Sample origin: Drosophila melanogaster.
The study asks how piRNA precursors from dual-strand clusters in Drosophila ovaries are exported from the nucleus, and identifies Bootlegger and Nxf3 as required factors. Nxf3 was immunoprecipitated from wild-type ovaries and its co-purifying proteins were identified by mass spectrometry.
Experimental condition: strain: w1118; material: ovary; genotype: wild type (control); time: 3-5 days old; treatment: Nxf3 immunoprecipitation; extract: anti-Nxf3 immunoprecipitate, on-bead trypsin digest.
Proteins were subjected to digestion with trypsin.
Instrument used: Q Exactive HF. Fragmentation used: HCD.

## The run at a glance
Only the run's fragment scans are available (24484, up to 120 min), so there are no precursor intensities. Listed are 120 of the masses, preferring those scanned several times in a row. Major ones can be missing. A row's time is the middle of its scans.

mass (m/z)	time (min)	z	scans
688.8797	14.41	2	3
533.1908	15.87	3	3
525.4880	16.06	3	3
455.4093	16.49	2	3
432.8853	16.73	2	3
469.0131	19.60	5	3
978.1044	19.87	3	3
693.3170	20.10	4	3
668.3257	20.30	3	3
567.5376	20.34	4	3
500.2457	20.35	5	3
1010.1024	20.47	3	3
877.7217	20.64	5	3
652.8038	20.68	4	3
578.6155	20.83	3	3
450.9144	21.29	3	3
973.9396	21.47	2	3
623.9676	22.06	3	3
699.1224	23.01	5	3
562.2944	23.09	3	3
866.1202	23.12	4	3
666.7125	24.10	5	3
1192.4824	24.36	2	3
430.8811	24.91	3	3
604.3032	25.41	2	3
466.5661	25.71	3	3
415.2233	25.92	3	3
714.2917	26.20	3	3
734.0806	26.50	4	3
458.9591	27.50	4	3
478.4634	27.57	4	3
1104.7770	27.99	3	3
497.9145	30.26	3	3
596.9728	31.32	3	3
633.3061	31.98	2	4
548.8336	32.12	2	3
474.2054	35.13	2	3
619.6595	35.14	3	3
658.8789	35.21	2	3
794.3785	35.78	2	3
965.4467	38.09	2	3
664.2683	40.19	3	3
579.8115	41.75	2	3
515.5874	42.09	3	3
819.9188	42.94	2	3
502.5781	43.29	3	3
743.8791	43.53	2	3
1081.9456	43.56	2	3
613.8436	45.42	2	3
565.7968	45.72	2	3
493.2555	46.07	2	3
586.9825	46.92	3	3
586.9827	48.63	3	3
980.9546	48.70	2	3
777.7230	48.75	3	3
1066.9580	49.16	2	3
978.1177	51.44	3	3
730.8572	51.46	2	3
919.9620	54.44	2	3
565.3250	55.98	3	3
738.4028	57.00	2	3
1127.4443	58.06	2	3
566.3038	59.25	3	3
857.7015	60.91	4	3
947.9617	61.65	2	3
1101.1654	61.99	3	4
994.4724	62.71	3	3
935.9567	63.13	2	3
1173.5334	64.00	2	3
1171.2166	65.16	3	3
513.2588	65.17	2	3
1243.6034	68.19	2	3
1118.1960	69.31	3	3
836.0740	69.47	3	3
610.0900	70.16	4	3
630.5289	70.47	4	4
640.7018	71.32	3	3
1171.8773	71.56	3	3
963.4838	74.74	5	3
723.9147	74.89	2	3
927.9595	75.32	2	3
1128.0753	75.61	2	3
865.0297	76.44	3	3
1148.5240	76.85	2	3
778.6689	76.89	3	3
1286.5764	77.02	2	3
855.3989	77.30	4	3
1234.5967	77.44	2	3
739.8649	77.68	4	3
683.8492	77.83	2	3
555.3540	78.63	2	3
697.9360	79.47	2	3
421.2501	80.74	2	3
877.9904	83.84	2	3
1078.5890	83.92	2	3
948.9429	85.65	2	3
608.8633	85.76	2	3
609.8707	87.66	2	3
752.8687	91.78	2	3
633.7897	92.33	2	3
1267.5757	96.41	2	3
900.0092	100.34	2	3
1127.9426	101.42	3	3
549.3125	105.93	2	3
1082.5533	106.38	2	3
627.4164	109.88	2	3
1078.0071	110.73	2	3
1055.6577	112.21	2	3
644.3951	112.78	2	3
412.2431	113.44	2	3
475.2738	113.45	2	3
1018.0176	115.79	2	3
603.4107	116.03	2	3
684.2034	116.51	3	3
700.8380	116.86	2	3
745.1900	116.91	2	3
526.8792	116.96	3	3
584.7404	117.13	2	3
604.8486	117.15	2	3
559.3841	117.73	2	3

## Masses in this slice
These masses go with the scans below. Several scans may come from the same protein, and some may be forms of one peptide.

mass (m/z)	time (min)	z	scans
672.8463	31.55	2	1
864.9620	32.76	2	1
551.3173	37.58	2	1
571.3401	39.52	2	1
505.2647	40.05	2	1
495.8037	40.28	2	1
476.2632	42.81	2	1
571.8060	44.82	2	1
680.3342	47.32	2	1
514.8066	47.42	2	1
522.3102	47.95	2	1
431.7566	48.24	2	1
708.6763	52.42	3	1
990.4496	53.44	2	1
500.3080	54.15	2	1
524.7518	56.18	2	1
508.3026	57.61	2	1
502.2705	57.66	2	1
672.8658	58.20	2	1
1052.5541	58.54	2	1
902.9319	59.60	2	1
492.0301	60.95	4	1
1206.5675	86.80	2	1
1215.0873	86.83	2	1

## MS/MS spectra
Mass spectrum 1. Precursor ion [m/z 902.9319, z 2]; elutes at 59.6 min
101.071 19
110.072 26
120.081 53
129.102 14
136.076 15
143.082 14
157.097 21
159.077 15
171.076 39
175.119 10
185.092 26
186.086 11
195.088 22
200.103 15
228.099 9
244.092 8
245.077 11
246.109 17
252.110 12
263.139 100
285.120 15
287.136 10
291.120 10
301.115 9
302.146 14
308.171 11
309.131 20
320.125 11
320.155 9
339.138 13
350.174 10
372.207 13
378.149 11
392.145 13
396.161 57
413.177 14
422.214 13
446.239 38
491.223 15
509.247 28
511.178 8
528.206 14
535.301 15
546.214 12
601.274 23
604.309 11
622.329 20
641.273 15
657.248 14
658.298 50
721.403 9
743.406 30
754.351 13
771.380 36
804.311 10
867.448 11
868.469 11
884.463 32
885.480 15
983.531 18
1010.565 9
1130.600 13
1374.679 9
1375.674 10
Possible sequences:
- SGTGQDEFVIIGHNSPF: confident
Source protein: GH20802p (Dmel\CG2233, Q9W3L4)
Ions assigned: 101.071 imm. Q; 110.072 imm. H; 120.081 imm. F; 157.097 int. SP-CO; 159.077 int. GT; 185.092 int. SP; 186.086 int. GQ; 195.088 int. GH; 228.099 b3-H2O; 244.092 int. QD; 245.077 int. DE; 246.109 b3; 252.110 int. HN; 263.139 y2; 285.120 b4-H2O; 287.136 int. TGQ; 301.115 int. GQD; 308.171 int. IGH; 309.131 int. GHN; 350.174 y3; 392.145 int. DEF; 396.161 int. GHNS; 413.177 b5-H2O; 422.214 int. IGHN; 528.206 b6-H2O; 546.214 b6; 601.274 y5; 641.273 y6-NH3; 657.248 b7-H2O; 658.298 y6; 754.351 y7-NH3; 771.380 y7; 804.311 b8-H2O; 884.463 y8; 983.531 y9; 1130.600 y10; 1374.679 y12; 1375.674 y12 isotope

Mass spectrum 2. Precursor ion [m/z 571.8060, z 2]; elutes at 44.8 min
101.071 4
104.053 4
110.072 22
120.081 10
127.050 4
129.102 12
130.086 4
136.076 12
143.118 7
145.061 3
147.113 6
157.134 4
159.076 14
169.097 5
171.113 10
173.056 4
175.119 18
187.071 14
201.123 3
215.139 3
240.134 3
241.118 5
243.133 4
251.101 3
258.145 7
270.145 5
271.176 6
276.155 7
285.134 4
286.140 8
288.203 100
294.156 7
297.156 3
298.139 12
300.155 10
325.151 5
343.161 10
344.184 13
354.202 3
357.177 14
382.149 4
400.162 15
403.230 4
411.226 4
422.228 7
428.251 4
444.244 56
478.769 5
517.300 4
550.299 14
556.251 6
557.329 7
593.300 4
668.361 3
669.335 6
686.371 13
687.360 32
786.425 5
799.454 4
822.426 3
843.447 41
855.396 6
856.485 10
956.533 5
Possible sequences:
- DAIGVHFDIR: confident
Source protein: GH20802p (Dmel\CG2233, Q9W3L4)
Ions assigned: 110.072 imm. H; 120.081 imm. F; 143.118 int. IG-CO; 159.076 a2; 171.113 int. IG; 175.119 y1; 187.071 b2; 271.176 y2-NH3; 285.134 int. HF; 288.203 y2; 294.156 int. GVH; 297.156 b6++; 300.155 b3; 344.184 y5++; 357.177 b4; 400.162 int. HFD; 403.230 y3; 422.228 y7++; 478.769 y8++; 550.299 y4; 593.300 b6; 687.360 y5; 786.425 y6; 843.447 y7; 855.396 b8; 956.533 y8

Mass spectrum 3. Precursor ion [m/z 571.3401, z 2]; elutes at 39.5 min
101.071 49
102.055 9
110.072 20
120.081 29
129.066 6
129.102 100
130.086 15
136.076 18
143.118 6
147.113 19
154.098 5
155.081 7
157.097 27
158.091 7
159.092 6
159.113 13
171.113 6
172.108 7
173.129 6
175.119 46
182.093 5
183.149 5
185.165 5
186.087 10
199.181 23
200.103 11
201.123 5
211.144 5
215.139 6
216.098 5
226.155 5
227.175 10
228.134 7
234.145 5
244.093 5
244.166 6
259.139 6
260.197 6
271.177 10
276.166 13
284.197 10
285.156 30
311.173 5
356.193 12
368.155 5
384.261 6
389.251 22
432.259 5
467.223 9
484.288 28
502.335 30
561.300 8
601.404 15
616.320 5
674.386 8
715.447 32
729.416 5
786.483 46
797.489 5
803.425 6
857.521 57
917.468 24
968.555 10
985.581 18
Possible sequences:
- GVQAANVLLTR: confident
Source protein: IP19012p (CG13084-RA, A9UNF6)
Ions assigned: 101.071 imm. Q; 129.102 a2; 157.097 b2; 158.091 y1-NH3; 172.108 int. QA-CO; 175.119 y1; 186.087 int. AN; 199.181 int. LL-CO; 200.103 int. QA; 215.139 int. LT; 227.175 int. LL; 228.134 int. VQ; 259.139 y2-NH3; 276.166 y2; 285.156 b3; 356.193 b4; 389.251 y3; 484.288 y9-H2O++; 502.335 y4; 601.404 y5; 715.447 y6; 786.483 y7; 857.521 y8; 968.555 y9-NH3; 985.581 y9

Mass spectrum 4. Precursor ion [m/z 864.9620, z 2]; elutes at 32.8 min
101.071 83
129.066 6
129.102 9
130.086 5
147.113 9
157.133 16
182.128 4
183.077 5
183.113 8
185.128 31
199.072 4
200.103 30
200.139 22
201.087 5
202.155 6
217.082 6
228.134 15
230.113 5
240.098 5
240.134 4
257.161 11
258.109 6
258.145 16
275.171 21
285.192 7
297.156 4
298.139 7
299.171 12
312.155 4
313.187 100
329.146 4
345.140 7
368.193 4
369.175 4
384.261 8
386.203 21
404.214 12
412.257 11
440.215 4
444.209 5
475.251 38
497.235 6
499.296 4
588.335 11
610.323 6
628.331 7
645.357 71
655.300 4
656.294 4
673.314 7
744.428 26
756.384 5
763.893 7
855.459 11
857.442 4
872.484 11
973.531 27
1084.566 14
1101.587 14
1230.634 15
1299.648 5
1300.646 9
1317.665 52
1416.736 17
Possible sequences:
- IAQVSEQTQVGLAEQK: confident
Source protein: IP19012p (CG13084-RA, A9UNF6)
Ions assigned: 101.071 imm. Q; 129.102 y1-H2O; 130.086 y1-NH3; 147.113 y1; 157.133 a2; 183.077 int. AE-H2O; 185.128 b2; 199.072 int. SE-H2O; 200.103 int. AQ; 200.139 int. QV-CO; 201.087 int. AE; 217.082 int. SE; 228.134 int. QV; 230.113 int. QT; 240.098 int. EQ-H2O; 257.161 y2-H2O; 258.109 int. EQ; 258.145 y2-NH3; 275.171 y2; 285.192 a3; 299.171 int. AQV; 313.187 b3; 329.146 int. AEQ; 345.140 int. SEQ; 384.261 a4; 386.203 y3-H2O; 404.214 y3; 412.257 b4; 444.209 int. QVSE; 475.251 y4; 588.335 y5; 610.323 b6-H2O; 628.331 b6; 645.357 y6; 744.428 y7; 756.384 b7; 763.893 y14-H2O++; 855.459 y8-NH3; 857.442 b8; 872.484 y8; 973.531 y9; 1084.566 b10; 1101.587 y10; 1230.634 y11; 1299.648 y12-H2O; 1300.646 y12-NH3; 1317.665 y12; 1416.736 y13

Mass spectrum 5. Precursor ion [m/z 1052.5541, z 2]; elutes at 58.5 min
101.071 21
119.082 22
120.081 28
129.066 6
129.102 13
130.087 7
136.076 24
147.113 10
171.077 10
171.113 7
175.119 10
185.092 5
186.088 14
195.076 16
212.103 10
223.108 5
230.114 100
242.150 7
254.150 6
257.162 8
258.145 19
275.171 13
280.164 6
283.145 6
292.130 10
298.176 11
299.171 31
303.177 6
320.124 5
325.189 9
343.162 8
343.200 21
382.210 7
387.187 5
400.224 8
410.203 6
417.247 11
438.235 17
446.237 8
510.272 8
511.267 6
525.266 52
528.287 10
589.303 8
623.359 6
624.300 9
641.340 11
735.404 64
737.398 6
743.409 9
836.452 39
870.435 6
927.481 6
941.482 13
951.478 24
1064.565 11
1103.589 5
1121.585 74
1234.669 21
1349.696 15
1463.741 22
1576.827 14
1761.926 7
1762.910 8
Possible sequences:
- TQLGQLNDIGLDTPISYQK: confident
Source protein: GH20802p (Dmel\CG2233, Q9W3L4)
Ions assigned: 101.071 imm. Q; 129.102 y1-H2O; 130.087 y1-NH3; 136.076 imm. Y; 147.113 y1; 171.113 int. LG; 186.088 int. GQ; 212.103 b2-H2O; 230.114 b2; 242.150 int. QL; 257.162 y2-H2O; 258.145 y2-NH3; 275.171 y2; 280.164 int. PIS-H2O; 292.130 int. YQ; 298.176 int. PIS; 299.171 int. QLG; 325.189 b3-H2O; 343.162 int. LND; 343.200 b3; 382.210 b4-H2O; 387.187 int. GLDT; 400.224 b4; 438.235 y3; 510.272 b5-H2O; 525.266 y4; 589.303 int. PISYQ; 735.404 y6; 737.398 b7-H2O; 836.452 y7; 870.435 b8; 951.478 y8; 1064.565 y9; 1121.585 y10; 1234.669 y11; 1349.696 y12; 1463.741 y13; 1576.827 y14

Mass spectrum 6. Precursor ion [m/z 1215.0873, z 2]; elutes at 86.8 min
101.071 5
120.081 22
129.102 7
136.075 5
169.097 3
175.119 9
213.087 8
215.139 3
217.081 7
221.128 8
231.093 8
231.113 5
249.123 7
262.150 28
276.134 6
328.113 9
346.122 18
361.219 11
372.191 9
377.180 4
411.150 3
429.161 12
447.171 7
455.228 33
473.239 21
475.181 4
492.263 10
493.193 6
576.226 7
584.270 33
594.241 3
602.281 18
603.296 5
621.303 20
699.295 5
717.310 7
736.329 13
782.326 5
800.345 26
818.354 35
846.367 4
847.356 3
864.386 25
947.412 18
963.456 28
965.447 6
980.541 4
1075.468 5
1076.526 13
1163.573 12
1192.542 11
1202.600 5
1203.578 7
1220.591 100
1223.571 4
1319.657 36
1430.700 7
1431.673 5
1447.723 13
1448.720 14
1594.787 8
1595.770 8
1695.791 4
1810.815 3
Possible sequences:
- QLFTEDTFQVGSLVQDEMVSR: confident
Source protein: GH20802p (Dmel\CG2233, Q9W3L4)
Ions assigned: 101.071 a1; 120.081 imm. F; 175.119 y1; 217.081 int. DT; 221.128 int. FT-CO; 231.113 int. FT-H2O; 249.123 int. FT; 262.150 y2; 276.134 int. FQ; 328.113 int. TED-H2O; 346.122 int. TED; 361.219 y3; 372.191 b3-NH3; 377.180 int. TFQ; 447.171 int. TEDT; 473.239 b4-NH3; 492.263 y4; 493.193 int. FTED; 602.281 b5-NH3; 603.296 y5-H2O; 621.303 y5; 717.310 b6-NH3; 736.329 y6; 818.354 b7-NH3; 847.356 y7-NH3; 864.386 y7; 963.456 y8; 1163.573 y10; 1192.542 b10-NH3; 1220.591 y11; 1319.657 y12; 1430.700 y13-NH3; 1447.723 y13; 1448.720 y13 isotope; 1594.787 y14

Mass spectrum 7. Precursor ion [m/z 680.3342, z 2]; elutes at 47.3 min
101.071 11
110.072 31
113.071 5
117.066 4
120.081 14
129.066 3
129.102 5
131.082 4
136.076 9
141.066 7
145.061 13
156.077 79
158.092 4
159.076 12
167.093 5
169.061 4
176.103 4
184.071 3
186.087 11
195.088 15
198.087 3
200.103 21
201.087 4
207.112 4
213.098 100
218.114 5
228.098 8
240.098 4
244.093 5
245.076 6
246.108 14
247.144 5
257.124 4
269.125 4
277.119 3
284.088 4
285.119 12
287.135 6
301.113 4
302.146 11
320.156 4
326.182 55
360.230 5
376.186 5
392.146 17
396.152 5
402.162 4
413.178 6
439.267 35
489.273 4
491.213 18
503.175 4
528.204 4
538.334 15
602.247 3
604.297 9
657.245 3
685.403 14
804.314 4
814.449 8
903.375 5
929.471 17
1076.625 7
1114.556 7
Against scan 1, the neutral mass is about 445.20 Da lighter. The peaks in common include scan 1's b3. Moved by the same mass: that scan's y5 to 156.077 (y1 here), y6 to 213.098 (y2 here), y7 to 326.182 (y3 here), y8 to 439.267 (y4 here), y9 to 538.334 (y5 here).
Possible sequences:
- SGTGQDEFVIIGH: confident
Source protein: GH20802p (Dmel\CG2233, Q9W3L4)
Ions assigned: 101.071 imm. Q; 110.072 imm. H; 117.066 a2; 120.081 imm. F; 131.082 int. GT-CO; 141.066 int. GT-H2O; 145.061 b2; 156.077 y1; 158.092 int. GQ-CO; 159.076 int. GT; 186.087 int. GQ; 195.088 y2-H2O; 213.098 y2; 218.114 a3; 228.098 b3-H2O; 244.093 int. QD; 245.076 int. DE; 246.108 b3; 247.144 int. FV; 269.125 int. TGQ-H2O; 277.119 int. EF; 285.119 b4-H2O; 287.135 int. TGQ; 301.113 int. GQD; 326.182 y3; 360.230 int. FVI; 376.186 int. EFV; 392.146 int. DEF; 402.162 int. TGQD; 413.178 b5-H2O; 439.267 y4; 489.273 int. EFVI; 491.213 int. DEFV; 528.204 b6-H2O; 538.334 y5; 657.245 b7-H2O; 685.403 y6; 804.314 b8-H2O; 814.449 y7; 929.471 y8; 1114.556 y10

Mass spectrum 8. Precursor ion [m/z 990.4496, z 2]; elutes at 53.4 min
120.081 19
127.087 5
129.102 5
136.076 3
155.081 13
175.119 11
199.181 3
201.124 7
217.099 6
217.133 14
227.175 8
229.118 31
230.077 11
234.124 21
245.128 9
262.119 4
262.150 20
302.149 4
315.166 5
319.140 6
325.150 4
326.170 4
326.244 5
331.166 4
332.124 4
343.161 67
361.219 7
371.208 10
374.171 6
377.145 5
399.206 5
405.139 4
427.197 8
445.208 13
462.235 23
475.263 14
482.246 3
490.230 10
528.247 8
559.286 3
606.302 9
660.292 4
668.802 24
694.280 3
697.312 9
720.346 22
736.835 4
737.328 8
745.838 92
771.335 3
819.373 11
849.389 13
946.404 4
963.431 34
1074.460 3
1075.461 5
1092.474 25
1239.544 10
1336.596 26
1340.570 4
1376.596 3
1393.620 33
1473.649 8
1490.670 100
Possible sequences:
- LDNFPGPFENENMNVSR: confident
Source protein: GH20802p (Dmel\CG2233, Q9W3L4)
Ions assigned: 120.081 imm. F; 127.087 int. PG-CO; 155.081 int. PG; 175.119 y1; 201.124 a2; 229.118 b2; 230.077 int. DN; 234.124 int. NF-CO; 245.128 y2-NH3; 262.119 int. NF; 262.150 y2; 302.149 int. FPG; 315.166 a3; 325.150 b3-H2O; 343.161 b3; 361.219 y3; 374.171 int. PFE; 377.145 int. DNF; 399.206 int. FPGP; 462.235 a4; 475.263 y4; 490.230 b4; 528.247 int. PGPFE; 606.302 y5; 660.292 y11-NH3++; 668.802 y11++; 697.312 y12++; 720.346 y6; 736.835 y13-H2O++; 737.328 y13-NH3++; 745.838 y13++; 819.373 y14++; 849.389 y7; 946.404 y8-NH3; 963.431 y8; 1074.460 y9-H2O; 1092.474 y9; 1239.544 y10; 1336.596 y11; 1376.596 y12-NH3; 1393.620 y12; 1473.649 y13-NH3; 1490.670 y13

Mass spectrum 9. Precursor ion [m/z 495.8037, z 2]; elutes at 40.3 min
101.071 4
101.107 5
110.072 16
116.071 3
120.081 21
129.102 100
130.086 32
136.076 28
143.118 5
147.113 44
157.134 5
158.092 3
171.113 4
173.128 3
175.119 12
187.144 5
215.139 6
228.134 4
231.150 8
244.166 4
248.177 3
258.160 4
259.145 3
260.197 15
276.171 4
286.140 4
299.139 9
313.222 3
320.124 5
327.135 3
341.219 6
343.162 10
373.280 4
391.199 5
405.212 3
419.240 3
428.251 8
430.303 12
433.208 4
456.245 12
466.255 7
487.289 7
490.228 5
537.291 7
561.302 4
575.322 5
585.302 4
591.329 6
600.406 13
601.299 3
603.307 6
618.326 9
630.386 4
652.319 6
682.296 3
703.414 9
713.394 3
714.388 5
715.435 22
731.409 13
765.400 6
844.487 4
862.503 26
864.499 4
Possible sequences:
- KFDGIGLIK: confident
Source protein: GH20802p (Dmel\CG2233, Q9W3L4)
Ions assigned: 101.107 a1; 120.081 imm. F; 129.102 y1-H2O; 130.086 y1-NH3; 143.118 int. GI-CO; 147.113 y1; 171.113 int. GI; 228.134 int. GIG; 248.177 a2; 258.160 b2-H2O; 259.145 b2-NH3; 260.197 y2; 276.171 b2; 286.140 int. DGI; 320.124 int. FDG; 341.219 int. GIGL; 343.162 int. DGIG; 373.280 y3; 391.199 b3; 430.303 y4; 433.208 int. FDGI; 487.289 prec-NH3++; 561.302 b5; 600.406 y6; 601.299 b6-NH3; 618.326 b6; 703.414 a7; 713.394 b7-H2O; 714.388 b7-NH3; 715.435 y7; 731.409 b7; 844.487 b8; 862.503 y8

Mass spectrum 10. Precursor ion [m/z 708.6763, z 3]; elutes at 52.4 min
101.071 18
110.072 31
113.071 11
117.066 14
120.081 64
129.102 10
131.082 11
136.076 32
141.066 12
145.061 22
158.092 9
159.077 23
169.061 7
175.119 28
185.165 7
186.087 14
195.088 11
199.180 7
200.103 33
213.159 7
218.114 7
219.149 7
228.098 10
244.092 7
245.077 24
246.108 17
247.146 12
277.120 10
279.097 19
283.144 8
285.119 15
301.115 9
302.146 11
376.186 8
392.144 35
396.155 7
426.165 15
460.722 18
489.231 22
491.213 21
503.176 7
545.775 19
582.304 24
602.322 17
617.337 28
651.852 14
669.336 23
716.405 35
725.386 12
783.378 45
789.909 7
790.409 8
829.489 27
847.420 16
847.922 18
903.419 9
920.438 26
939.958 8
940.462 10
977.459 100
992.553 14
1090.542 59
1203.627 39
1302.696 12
Relative to scan 1, the neutral mass is about 319.16 Da heavier. Shared peaks include that scan's b3. Shifted by that mass: that scan's y2 to 582.304 (y4 here), y3 to 669.336 (y5 here), y5 to 920.438 (y7 here), y6 to 977.459 (y8 here), y7 to 1090.542 (y9 here).
Possible sequences:
- SGTGQDEFVIIGHNSPFYR: confident
Source protein: GH20802p (Dmel\CG2233, Q9W3L4)
Ions assigned: 101.071 imm. Q; 110.072 imm. H; 117.066 a2; 120.081 imm. F; 131.082 int. GT-CO; 136.076 imm. Y; 141.066 int. GT-H2O; 145.061 b2; 158.092 y1-NH3; 159.077 int. GT; 175.119 y1; 185.165 int. VI-CO; 186.087 int. GQ; 195.088 int. GH; 213.159 int. VI; 218.114 a3; 219.149 int. FV-CO; 228.098 b3-H2O; 244.092 int. QD; 245.077 int. DE; 246.108 b3; 247.146 int. FV; 277.120 int. EF; 283.144 y4-NH3++; 285.119 b4-H2O; 301.115 int. GQD; 376.186 int. EFV; 392.144 int. DEF; 460.722 y7++; 489.231 y8++; 491.213 int. DEFV; 545.775 y9++; 582.304 y4; 602.322 y10++; 651.852 y11++; 669.336 y5; 725.386 y12++; 783.378 y6; 789.909 y13++; 790.409 y13++ isotope; 847.420 y14++; 847.922 y14++ isotope; 903.419 y7-NH3; 920.438 y7; 939.958 y16++; 940.462 y16++ isotope; 977.459 y8; 1090.542 y9; 1203.627 y10; 1302.696 y11
Likely also present: YDFYLVSQQVR (2+), giving 279.097 b2; 426.165 b3; 617.337 y5; 716.405 y6; 829.489 y7; 992.553 y8

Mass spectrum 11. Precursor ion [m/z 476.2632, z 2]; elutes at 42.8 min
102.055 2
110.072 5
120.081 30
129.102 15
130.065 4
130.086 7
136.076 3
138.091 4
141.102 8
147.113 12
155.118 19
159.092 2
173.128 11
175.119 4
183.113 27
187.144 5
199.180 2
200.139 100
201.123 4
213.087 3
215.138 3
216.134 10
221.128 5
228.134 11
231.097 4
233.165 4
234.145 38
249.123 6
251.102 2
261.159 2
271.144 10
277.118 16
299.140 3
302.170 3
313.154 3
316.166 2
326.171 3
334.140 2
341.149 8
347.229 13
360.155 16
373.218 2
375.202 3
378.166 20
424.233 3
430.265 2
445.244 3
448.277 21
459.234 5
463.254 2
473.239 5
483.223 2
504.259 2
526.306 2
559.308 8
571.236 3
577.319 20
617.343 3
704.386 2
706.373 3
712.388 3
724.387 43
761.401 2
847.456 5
Possible sequences:
- NLFETISK: confident
Source protein: GH20802p (Dmel\CG2233, Q9W3L4)
Ions assigned: 102.055 imm. E; 120.081 imm. F; 129.102 y1-H2O; 130.086 y1-NH3; 147.113 y1; 173.128 int. IS-CO; 183.113 int. IS-H2O; 187.144 int. TI-CO; 200.139 a2; 201.123 int. IS; 213.087 int. ET-H2O; 215.138 int. TI; 216.134 y2-H2O; 228.134 b2; 231.097 int. ET; 233.165 int. LF-CO; 234.145 y2; 249.123 int. FE-CO; 261.159 int. LF; 277.118 int. FE; 302.170 int. TIS; 347.229 y3; 360.155 int. FET-H2O; 375.202 b3; 378.166 int. FET; 430.265 y4-H2O; 448.277 y4; 559.308 y5-H2O; 577.319 y5; 706.373 y6-H2O; 724.387 y6

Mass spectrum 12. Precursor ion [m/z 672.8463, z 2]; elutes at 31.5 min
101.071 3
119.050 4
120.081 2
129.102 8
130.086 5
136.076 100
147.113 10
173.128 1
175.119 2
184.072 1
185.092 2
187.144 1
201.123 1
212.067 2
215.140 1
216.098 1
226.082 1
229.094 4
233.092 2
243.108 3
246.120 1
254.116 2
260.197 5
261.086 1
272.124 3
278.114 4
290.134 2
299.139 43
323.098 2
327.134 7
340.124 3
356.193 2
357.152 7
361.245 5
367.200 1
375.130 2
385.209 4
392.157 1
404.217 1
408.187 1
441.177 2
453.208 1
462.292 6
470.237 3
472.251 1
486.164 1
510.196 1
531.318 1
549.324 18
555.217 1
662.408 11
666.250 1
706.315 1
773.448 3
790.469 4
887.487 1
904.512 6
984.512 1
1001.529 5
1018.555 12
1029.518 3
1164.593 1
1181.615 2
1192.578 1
Possible sequences:
- YYNNQISTTIK: confident
Source protein: GH20802p (Dmel\CG2233, Q9W3L4)
Ions assigned: 101.071 imm. Q; 129.102 y1-H2O; 130.086 y1-NH3; 136.076 imm. Y; 147.113 y1; 173.128 int. IS-CO; 187.144 int. TI-CO; 201.123 int. IS; 215.140 int. TI; 229.094 int. NN; 243.108 int. NQ; 260.197 y2; 272.124 int. STT-H2O; 278.114 int. YN; 290.134 int. STT; 299.139 a2; 327.134 b2; 356.193 int. NQI; 357.152 int. NNQ; 361.245 y3; 392.157 int. YNN; 441.177 b3; 462.292 y4; 470.237 int. NNQI; 531.318 y5-H2O; 549.324 y5; 555.217 b4; 662.408 y6; 666.250 b5-NH3; 773.448 y7-NH3; 790.469 y7; 887.487 y8-NH3; 904.512 y8; 1001.529 y9-NH3; 1018.555 y9; 1164.593 y10-NH3; 1181.615 y10

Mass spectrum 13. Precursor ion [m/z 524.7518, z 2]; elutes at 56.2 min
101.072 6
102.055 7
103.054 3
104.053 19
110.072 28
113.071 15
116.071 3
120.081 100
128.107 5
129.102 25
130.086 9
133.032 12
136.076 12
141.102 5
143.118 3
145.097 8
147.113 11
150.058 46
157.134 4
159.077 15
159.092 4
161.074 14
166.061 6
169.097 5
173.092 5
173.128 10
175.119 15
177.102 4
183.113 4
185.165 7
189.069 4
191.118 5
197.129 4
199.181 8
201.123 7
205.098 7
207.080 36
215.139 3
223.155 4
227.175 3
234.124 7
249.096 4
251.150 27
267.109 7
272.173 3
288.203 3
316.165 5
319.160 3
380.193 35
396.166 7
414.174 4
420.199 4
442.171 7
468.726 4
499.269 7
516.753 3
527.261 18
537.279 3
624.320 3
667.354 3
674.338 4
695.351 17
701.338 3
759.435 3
Possible sequences:
- LHEFPAFGM: confident
Source protein: GH20802p (Dmel\CG2233, Q9W3L4)
Ions assigned: 102.055 imm. E; 104.053 imm. M; 110.072 imm. H; 120.081 imm. F; 141.102 int. PA-CO; 150.058 y1; 169.097 int. PA; 177.102 int. FG-CO; 189.069 y2-H2O; 205.098 int. FG; 207.080 y2; 223.155 a2; 249.096 int. HE-H2O; 251.150 b2; 267.109 int. HE; 316.165 int. FPA; 380.193 b3; 396.166 int. HEF-H2O; 414.174 int. HEF; 499.269 a4; 527.261 b4; 667.354 a6; 695.351 b6

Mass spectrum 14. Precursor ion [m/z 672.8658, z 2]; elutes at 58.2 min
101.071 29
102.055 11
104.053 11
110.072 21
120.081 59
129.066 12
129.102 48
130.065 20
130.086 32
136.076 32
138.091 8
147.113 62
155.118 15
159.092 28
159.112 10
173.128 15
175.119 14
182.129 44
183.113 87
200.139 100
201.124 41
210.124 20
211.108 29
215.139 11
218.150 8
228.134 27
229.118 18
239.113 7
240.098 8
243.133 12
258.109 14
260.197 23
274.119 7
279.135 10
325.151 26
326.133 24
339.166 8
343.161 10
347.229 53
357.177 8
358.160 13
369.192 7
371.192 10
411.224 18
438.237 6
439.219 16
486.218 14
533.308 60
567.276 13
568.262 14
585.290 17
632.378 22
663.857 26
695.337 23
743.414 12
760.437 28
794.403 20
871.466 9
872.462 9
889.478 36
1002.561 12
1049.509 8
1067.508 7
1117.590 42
Possible sequences:
- QVDLEQVWSIK: confident
Source protein: IP19012p (CG13084-RA, A9UNF6)
Ions assigned: 101.071 a1; 102.055 imm. E; 129.102 y1-H2O; 130.086 y1-NH3; 147.113 y1; 159.092 imm. W; 173.128 int. SI-CO; 183.113 int. SI-H2O; 200.139 a2; 201.124 int. SI; 210.124 b2-H2O; 211.108 b2-NH3; 215.139 int. LE-CO; 228.134 b2; 229.118 int. DL; 240.098 int. EQ-H2O; 243.133 int. LE; 258.109 int. EQ; 260.197 y2; 274.119 int. WS; 325.151 b3-H2O; 326.133 b3-NH3; 339.166 int. EQV-H2O; 343.161 b3; 347.229 y3; 357.177 int. EQV; 358.160 int. DLE; 371.192 int. LEQ; 438.237 b4-H2O; 439.219 b4-NH3; 486.218 int. DLEQ; 533.308 y4; 567.276 b5-H2O; 568.262 b5-NH3; 585.290 b5; 632.378 y5; 663.857 prec-H2O++; 695.337 b6-H2O; 743.414 y6-NH3; 760.437 y6; 794.403 b7-H2O; 871.466 y7-H2O; 872.462 y7-H2O isotope; 889.478 y7; 1002.561 y8; 1067.508 b9-H2O; 1117.590 y9

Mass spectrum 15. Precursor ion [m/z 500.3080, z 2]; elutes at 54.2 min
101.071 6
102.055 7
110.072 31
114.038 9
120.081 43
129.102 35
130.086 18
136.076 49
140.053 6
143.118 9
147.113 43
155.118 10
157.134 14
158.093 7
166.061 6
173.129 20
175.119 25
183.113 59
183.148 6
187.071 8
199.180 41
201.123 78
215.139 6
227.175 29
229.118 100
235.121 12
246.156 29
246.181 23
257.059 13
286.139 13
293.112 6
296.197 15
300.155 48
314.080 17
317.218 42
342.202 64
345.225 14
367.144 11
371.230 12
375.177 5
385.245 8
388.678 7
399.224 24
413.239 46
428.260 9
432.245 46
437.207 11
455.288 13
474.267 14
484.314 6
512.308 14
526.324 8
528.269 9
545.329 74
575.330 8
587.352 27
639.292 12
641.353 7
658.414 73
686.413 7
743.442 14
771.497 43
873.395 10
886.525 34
Possible sequences:
- LDILIDAVK: confident
Source protein: IP19012p (CG13084-RA, A9UNF6)
Ions assigned: 129.102 y1-H2O; 130.086 y1-NH3; 147.113 y1; 187.071 int. DA; 199.180 int. IL-CO; 201.123 a2; 227.175 int. IL; 229.118 b2; 246.181 y2; 286.139 int. DAV; 300.155 int. IDA; 317.218 y3; 342.202 b3; 399.224 int. IDAV; 413.239 int. LIDA; 432.245 y4; 455.288 b4; 545.329 y5; 658.414 y6; 771.497 y7; 886.525 y8

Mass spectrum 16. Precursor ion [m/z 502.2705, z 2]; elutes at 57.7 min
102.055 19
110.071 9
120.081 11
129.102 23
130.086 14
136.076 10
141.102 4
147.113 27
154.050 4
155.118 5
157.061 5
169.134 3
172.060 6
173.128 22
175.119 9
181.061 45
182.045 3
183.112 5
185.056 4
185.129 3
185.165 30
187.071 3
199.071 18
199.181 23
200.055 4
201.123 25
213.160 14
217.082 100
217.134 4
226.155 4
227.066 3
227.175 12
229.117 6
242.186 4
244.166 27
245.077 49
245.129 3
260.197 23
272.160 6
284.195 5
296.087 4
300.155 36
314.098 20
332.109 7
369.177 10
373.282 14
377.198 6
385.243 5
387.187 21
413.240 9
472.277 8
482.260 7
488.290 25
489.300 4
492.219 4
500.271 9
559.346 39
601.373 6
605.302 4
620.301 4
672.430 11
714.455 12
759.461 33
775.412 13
Possible sequences:
- DESIADLLK: confident
Source protein: IP19012p (CG13084-RA, A9UNF6)
Ions assigned: 102.055 imm. E; 129.102 y1-H2O; 130.086 y1-NH3; 147.113 y1; 217.082 a2; 227.066 b2-H2O; 242.186 y2-H2O; 245.077 b2; 260.197 y2; 272.160 int. SIA; 300.155 int. IAD; 314.098 b3-H2O; 332.109 b3; 373.282 y3; 387.187 int. SIAD; 413.240 int. IADL; 559.346 y5; 672.430 y6; 759.461 y7

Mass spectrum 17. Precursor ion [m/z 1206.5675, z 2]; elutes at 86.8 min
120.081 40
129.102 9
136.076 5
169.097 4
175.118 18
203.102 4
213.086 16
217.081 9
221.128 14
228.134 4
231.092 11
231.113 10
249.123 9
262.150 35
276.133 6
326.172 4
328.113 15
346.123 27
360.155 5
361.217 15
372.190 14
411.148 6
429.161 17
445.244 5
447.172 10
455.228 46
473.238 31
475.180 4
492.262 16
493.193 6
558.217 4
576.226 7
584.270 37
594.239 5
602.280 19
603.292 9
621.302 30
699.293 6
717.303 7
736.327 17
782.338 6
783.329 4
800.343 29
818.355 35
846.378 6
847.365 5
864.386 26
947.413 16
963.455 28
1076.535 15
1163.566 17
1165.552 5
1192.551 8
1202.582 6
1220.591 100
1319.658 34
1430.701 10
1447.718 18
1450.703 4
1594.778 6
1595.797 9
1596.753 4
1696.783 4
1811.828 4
Against scan 6, this peptide measures about 17.04 Da lighter. Shared peaks include that scan's y6, y7, y8, y10, y11, y12, y13 and y14.
Possible sequences:
- [Gln->pyro-Glu]-QLFTEDTFQVGSLVQDEMVSR: fairly confident
Source protein: GH20802p (Dmel\CG2233, Q9W3L4)
Ions assigned: 120.081 imm. F; 175.118 y1; 217.081 int. DT; 221.128 int. FT-CO; 228.134 int. QV; 231.113 int. MV; 249.123 int. FT; 262.150 y2; 276.133 int. FQ; 328.113 int. TED-H2O; 346.123 int. TED; 361.217 y3; 372.190 b3; 445.244 a4; 447.172 int. TEDT; 455.228 b4-H2O; 473.238 b4; 492.262 y4; 493.193 int. FTED; 584.270 b5-H2O; 602.280 b5; 603.292 y5-H2O; 621.302 y5; 699.293 b6-H2O; 717.303 b6; 736.327 y6; 800.343 b7-H2O; 818.355 b7; 846.378 y7-H2O; 847.365 y7-NH3; 864.386 y7; 947.413 b8-H2O; 963.455 y8; 1076.535 y9; 1163.566 y10; 1192.551 b10; 1202.582 y11-H2O; 1220.591 y11; 1319.658 y12; 1430.701 y13-NH3; 1447.718 y13; 1594.778 y14

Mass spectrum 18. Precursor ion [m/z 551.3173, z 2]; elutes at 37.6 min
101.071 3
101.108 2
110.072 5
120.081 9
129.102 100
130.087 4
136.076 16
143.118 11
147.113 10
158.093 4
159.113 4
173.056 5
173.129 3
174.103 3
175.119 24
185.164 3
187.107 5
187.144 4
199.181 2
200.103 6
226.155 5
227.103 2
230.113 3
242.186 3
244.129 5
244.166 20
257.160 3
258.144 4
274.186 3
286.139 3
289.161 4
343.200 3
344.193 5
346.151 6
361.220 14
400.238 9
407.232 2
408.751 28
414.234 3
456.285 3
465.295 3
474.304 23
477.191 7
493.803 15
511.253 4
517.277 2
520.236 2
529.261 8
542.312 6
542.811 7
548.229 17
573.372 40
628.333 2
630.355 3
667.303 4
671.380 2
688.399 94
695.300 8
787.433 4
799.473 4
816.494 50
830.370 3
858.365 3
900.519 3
Possible sequences:
- DGIKDVISVR: confident
Source protein: GH20802p (Dmel\CG2233, Q9W3L4)
Ions assigned: 101.108 imm. K; 158.093 y1-NH3; 159.113 int. SV-CO; 173.056 b2; 175.119 y1; 187.107 int. SV; 242.186 int. IK; 244.129 int. KD; 257.160 y2-NH3; 258.144 a3; 274.186 y2; 286.139 b3; 343.200 int. KDV; 344.193 y3-NH3; 361.220 y3; 400.238 y7-NH3++; 408.751 y7++; 414.234 b4; 456.285 int. IKDV; 465.295 y8++; 474.304 y4; 493.803 y9++; 511.253 b5-H2O; 529.261 b5; 542.312 prec-H2O++; 542.811 prec-H2O++ isotope; 573.372 y5; 628.333 b6; 688.399 y6; 799.473 y7-NH3; 816.494 y7

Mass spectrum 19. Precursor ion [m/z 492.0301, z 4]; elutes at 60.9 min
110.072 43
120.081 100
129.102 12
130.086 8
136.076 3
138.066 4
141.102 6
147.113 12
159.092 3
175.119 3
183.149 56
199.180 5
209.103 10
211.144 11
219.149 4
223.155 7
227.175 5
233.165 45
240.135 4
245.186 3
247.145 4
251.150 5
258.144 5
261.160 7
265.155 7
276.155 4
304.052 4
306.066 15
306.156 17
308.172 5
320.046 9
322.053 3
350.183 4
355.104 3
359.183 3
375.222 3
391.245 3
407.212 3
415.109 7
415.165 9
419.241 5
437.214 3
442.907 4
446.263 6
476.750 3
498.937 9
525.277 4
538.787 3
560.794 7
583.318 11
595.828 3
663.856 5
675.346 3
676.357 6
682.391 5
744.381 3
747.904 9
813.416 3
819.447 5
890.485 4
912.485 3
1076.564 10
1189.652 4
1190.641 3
Possible sequences:
- FLPIPAHIWAHVHAVEK: confident
Source protein: GH20802p (Dmel\CG2233, Q9W3L4)
Ions assigned: 110.072 imm. H; 120.081 imm. F; 129.102 y1-H2O; 130.086 y1-NH3; 147.113 y1; 159.092 imm. W; 183.149 int. LP-CO; 209.103 int. AH; 211.144 int. LP; 223.155 int. HI-CO; 233.165 a2; 251.150 int. HI; 258.144 y2-H2O; 261.160 b2; 276.155 y2; 306.156 int. PAH; 308.172 int. AHV; 375.222 y3; 419.241 int. IPAH; 437.214 int. HAVE; 442.907 y11+++; 446.263 y4; 498.937 y13+++; 538.787 y9++; 583.318 y5; 663.856 y11++; 676.357 int. PAHIWA; 682.391 y6; 747.904 y13++; 819.447 y7; 890.485 y8; 1076.564 y9; 1189.652 y10

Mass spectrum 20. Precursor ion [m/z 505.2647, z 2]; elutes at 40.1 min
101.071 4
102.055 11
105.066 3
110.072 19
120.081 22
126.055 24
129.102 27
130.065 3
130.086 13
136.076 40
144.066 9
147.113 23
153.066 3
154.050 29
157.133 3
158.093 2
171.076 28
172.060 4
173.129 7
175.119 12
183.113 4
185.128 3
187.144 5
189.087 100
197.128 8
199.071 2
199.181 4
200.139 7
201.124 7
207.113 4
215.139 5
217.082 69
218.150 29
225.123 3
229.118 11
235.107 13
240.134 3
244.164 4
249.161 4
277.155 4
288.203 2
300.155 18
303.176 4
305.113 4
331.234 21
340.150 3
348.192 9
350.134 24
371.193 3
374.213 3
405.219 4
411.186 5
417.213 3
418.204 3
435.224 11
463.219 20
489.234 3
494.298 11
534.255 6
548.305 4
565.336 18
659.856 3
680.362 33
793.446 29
Possible sequences:
- SELDAYLAK: confident
Source protein: GH20802p (Dmel\CG2233, Q9W3L4)
Ions assigned: 102.055 imm. E; 129.102 y1-H2O; 130.086 y1-NH3; 136.076 imm. Y; 147.113 y1; 157.133 int. LA-CO; 185.128 int. LA; 189.087 a2; 199.071 b2-H2O; 200.139 y2-H2O; 201.124 y2-NH3; 207.113 int. AY-CO; 217.082 b2; 218.150 y2; 229.118 int. LD; 235.107 int. AY; 249.161 int. YL-CO; 277.155 int. YL; 300.155 int. LDA; 331.234 y3; 348.192 int. AYL; 350.134 int. DAY; 463.219 int. LDAY; 494.298 y4; 548.305 y5-NH3; 565.336 y5; 680.362 y6; 793.446 y7

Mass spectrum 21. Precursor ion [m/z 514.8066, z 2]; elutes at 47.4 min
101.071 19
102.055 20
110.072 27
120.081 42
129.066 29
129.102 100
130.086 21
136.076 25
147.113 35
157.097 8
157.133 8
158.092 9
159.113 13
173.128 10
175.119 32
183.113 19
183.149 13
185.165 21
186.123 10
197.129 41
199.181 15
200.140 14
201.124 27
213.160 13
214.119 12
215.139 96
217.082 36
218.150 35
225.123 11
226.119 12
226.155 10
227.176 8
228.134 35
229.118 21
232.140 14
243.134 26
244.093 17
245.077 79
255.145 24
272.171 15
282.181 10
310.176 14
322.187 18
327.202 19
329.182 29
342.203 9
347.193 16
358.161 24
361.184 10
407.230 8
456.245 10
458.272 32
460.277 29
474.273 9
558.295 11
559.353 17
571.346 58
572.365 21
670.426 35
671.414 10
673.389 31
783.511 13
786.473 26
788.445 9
Possible sequences:
- EILNVLEAK: confident
Source protein: IP19012p (CG13084-RA, A9UNF6)
Ions assigned: 102.055 a1; 129.102 y1-H2O; 130.086 y1-NH3; 147.113 y1; 200.140 y2-H2O; 201.124 y2-NH3; 215.139 a2; 218.150 y2; 225.123 b2-H2O; 243.134 b2; 327.202 int. LNV; 329.182 y3-H2O; 342.203 int. VLE; 347.193 y3; 456.245 int. NVLE; 460.277 y4; 673.389 y6; 786.473 y7

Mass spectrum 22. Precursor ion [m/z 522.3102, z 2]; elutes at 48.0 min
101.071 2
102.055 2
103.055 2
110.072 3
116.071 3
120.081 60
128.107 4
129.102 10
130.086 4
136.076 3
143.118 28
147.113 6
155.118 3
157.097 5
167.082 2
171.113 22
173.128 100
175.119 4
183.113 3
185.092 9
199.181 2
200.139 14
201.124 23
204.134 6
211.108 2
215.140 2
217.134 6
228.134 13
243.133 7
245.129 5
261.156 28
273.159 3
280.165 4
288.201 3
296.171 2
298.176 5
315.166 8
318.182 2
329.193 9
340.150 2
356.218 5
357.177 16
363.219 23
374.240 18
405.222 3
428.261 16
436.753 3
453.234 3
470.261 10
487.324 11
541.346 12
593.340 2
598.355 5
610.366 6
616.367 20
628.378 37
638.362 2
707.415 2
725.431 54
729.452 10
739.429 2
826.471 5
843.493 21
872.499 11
Possible sequences:
- SLNIELIGGK: confident
Source protein: GH20802p (Dmel\CG2233, Q9W3L4)
Ions assigned: 102.055 imm. E; 129.102 y1-H2O; 130.086 y1-NH3; 147.113 y1; 173.128 a2; 183.113 b2-H2O; 201.124 b2; 204.134 y2; 228.134 int. IGG; 261.156 y3; 315.166 b3; 356.218 int. IEL; 357.177 int. NIE; 374.240 y4; 470.261 int. LNIE; 487.324 y5; 598.355 y6-H2O; 616.367 y6; 729.452 y7; 826.471 y8-NH3; 843.493 y8

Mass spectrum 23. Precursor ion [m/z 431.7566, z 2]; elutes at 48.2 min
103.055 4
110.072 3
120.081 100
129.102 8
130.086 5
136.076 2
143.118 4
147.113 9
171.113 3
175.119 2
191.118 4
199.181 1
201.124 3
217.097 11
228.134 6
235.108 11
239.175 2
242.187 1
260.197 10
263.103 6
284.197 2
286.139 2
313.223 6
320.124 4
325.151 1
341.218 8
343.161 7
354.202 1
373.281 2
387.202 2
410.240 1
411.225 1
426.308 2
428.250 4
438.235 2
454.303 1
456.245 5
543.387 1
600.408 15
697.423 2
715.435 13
Relative to scan 9, the neutral mass is about 128.09 Da lighter. Shared peaks include that scan's y1, y2, y3, y6 and y7. Moved by the same mass: scan 9's b3 to 263.103 (b2 here).
Possible sequences:
- FDGIGLIK: confident
Source protein: GH20802p (Dmel\CG2233, Q9W3L4)
Ions assigned: 120.081 imm. F; 129.102 y1-H2O; 130.086 y1-NH3; 143.118 int. GI-CO; 147.113 y1; 171.113 int. GI; 228.134 int. GIG; 235.108 a2; 242.187 y2-H2O; 260.197 y2; 263.103 b2; 284.197 int. IGL; 286.139 int. DGI; 320.124 b3; 341.218 int. GIGL; 343.161 int. DGIG; 373.281 y3; 543.387 y5; 600.408 y6; 697.423 y7-H2O; 715.435 y7

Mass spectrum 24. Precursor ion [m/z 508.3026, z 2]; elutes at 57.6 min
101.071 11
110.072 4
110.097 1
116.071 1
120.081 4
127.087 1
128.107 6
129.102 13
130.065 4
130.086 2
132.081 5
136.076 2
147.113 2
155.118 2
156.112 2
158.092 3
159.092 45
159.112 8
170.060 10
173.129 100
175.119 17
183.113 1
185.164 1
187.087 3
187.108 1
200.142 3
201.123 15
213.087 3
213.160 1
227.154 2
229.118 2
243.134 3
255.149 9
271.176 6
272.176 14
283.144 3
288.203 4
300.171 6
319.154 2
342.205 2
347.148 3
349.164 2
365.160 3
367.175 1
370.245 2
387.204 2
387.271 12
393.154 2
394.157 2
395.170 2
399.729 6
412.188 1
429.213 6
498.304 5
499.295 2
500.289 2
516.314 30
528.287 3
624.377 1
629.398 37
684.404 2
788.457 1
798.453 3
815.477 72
Possible sequences:
- TVWLEVLR: confident
Source protein: GH20802p (Dmel\CG2233, Q9W3L4)
Ions assigned: 158.092 y1-NH3; 159.092 imm. W; 173.129 a2; 175.119 y1; 183.113 b2-H2O; 185.164 int. VL-CO; 201.123 b2; 213.160 int. VL; 229.118 int. EV; 243.134 int. LE; 271.176 y2-NH3; 272.176 int. WL-CO; 288.203 y2; 300.171 int. WL; 342.205 int. LEV; 370.245 y3-NH3; 387.204 b3; 387.271 y3; 399.729 y6-NH3++; 429.213 int. WLE; 498.304 y4-H2O; 499.295 prec-H2O++; 500.289 b4; 516.314 y4; 629.398 y5; 798.453 y6-NH3; 815.477 y6

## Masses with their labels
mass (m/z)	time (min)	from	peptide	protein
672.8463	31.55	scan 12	YYNNQISTTIK	GH20802p (Q9W3L4)
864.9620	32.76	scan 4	IAQVSEQTQVGLAEQK	IP19012p (A9UNF6)
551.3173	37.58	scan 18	DGIKDVISVR	GH20802p (Q9W3L4)
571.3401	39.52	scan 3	GVQAANVLLTR	IP19012p (A9UNF6)
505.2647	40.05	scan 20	SELDAYLAK	GH20802p (Q9W3L4)
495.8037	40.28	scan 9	KFDGIGLIK	GH20802p (Q9W3L4)
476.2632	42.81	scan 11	NLFETISK	GH20802p (Q9W3L4)
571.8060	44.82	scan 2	DAIGVHFDIR	GH20802p (Q9W3L4)
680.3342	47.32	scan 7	SGTGQDEFVIIGH	GH20802p (Q9W3L4)
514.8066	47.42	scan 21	EILNVLEAK	IP19012p (A9UNF6)
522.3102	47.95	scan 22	SLNIELIGGK	GH20802p (Q9W3L4)
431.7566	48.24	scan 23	FDGIGLIK	GH20802p (Q9W3L4)
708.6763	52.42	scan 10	SGTGQDEFVIIGHNSPFYR	GH20802p (Q9W3L4)
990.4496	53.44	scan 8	LDNFPGPFENENMNVSR	GH20802p (Q9W3L4)
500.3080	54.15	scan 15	LDILIDAVK	IP19012p (A9UNF6)
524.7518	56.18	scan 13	LHEFPAFGM	GH20802p (Q9W3L4)
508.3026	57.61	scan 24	TVWLEVLR	GH20802p (Q9W3L4)
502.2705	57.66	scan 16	DESIADLLK	IP19012p (A9UNF6)
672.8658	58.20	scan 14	QVDLEQVWSIK	IP19012p (A9UNF6)
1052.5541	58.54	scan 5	TQLGQLNDIGLDTPISYQK	GH20802p (Q9W3L4)
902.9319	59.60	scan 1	SGTGQDEFVIIGHNSPF	GH20802p (Q9W3L4)
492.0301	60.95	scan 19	FLPIPAHIWAHVHAVEK	GH20802p (Q9W3L4)
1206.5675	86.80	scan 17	[Gln->pyro-Glu]-QLFTEDTFQVGSLVQDEMVSR	GH20802p (Q9W3L4)
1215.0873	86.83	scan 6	QLFTEDTFQVGSLVQDEMVSR	GH20802p (Q9W3L4)

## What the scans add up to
- Scans 1, 2, 5, 6, 7, 8, 9, 10, 11, 12, 13, 17, 18, 19, 20, 22, 23 and 24: 17 peptides of GH20802p (Dmel\CG2233, Q9W3L4). These scans cover residues 76-86, 104-113, 141-149, 180-215, 218-238, 249-256, 269-278, 300-345, 370-378 and 391-407 of its 414 residues.
- Scans 3, 4, 14, 15, 16 and 21: 6 peptides of IP19012p (CG13084-RA, A9UNF6). These scans cover residues 34-42, 47-73, 134-142, 232-240 and 307-317 of its 468 residues.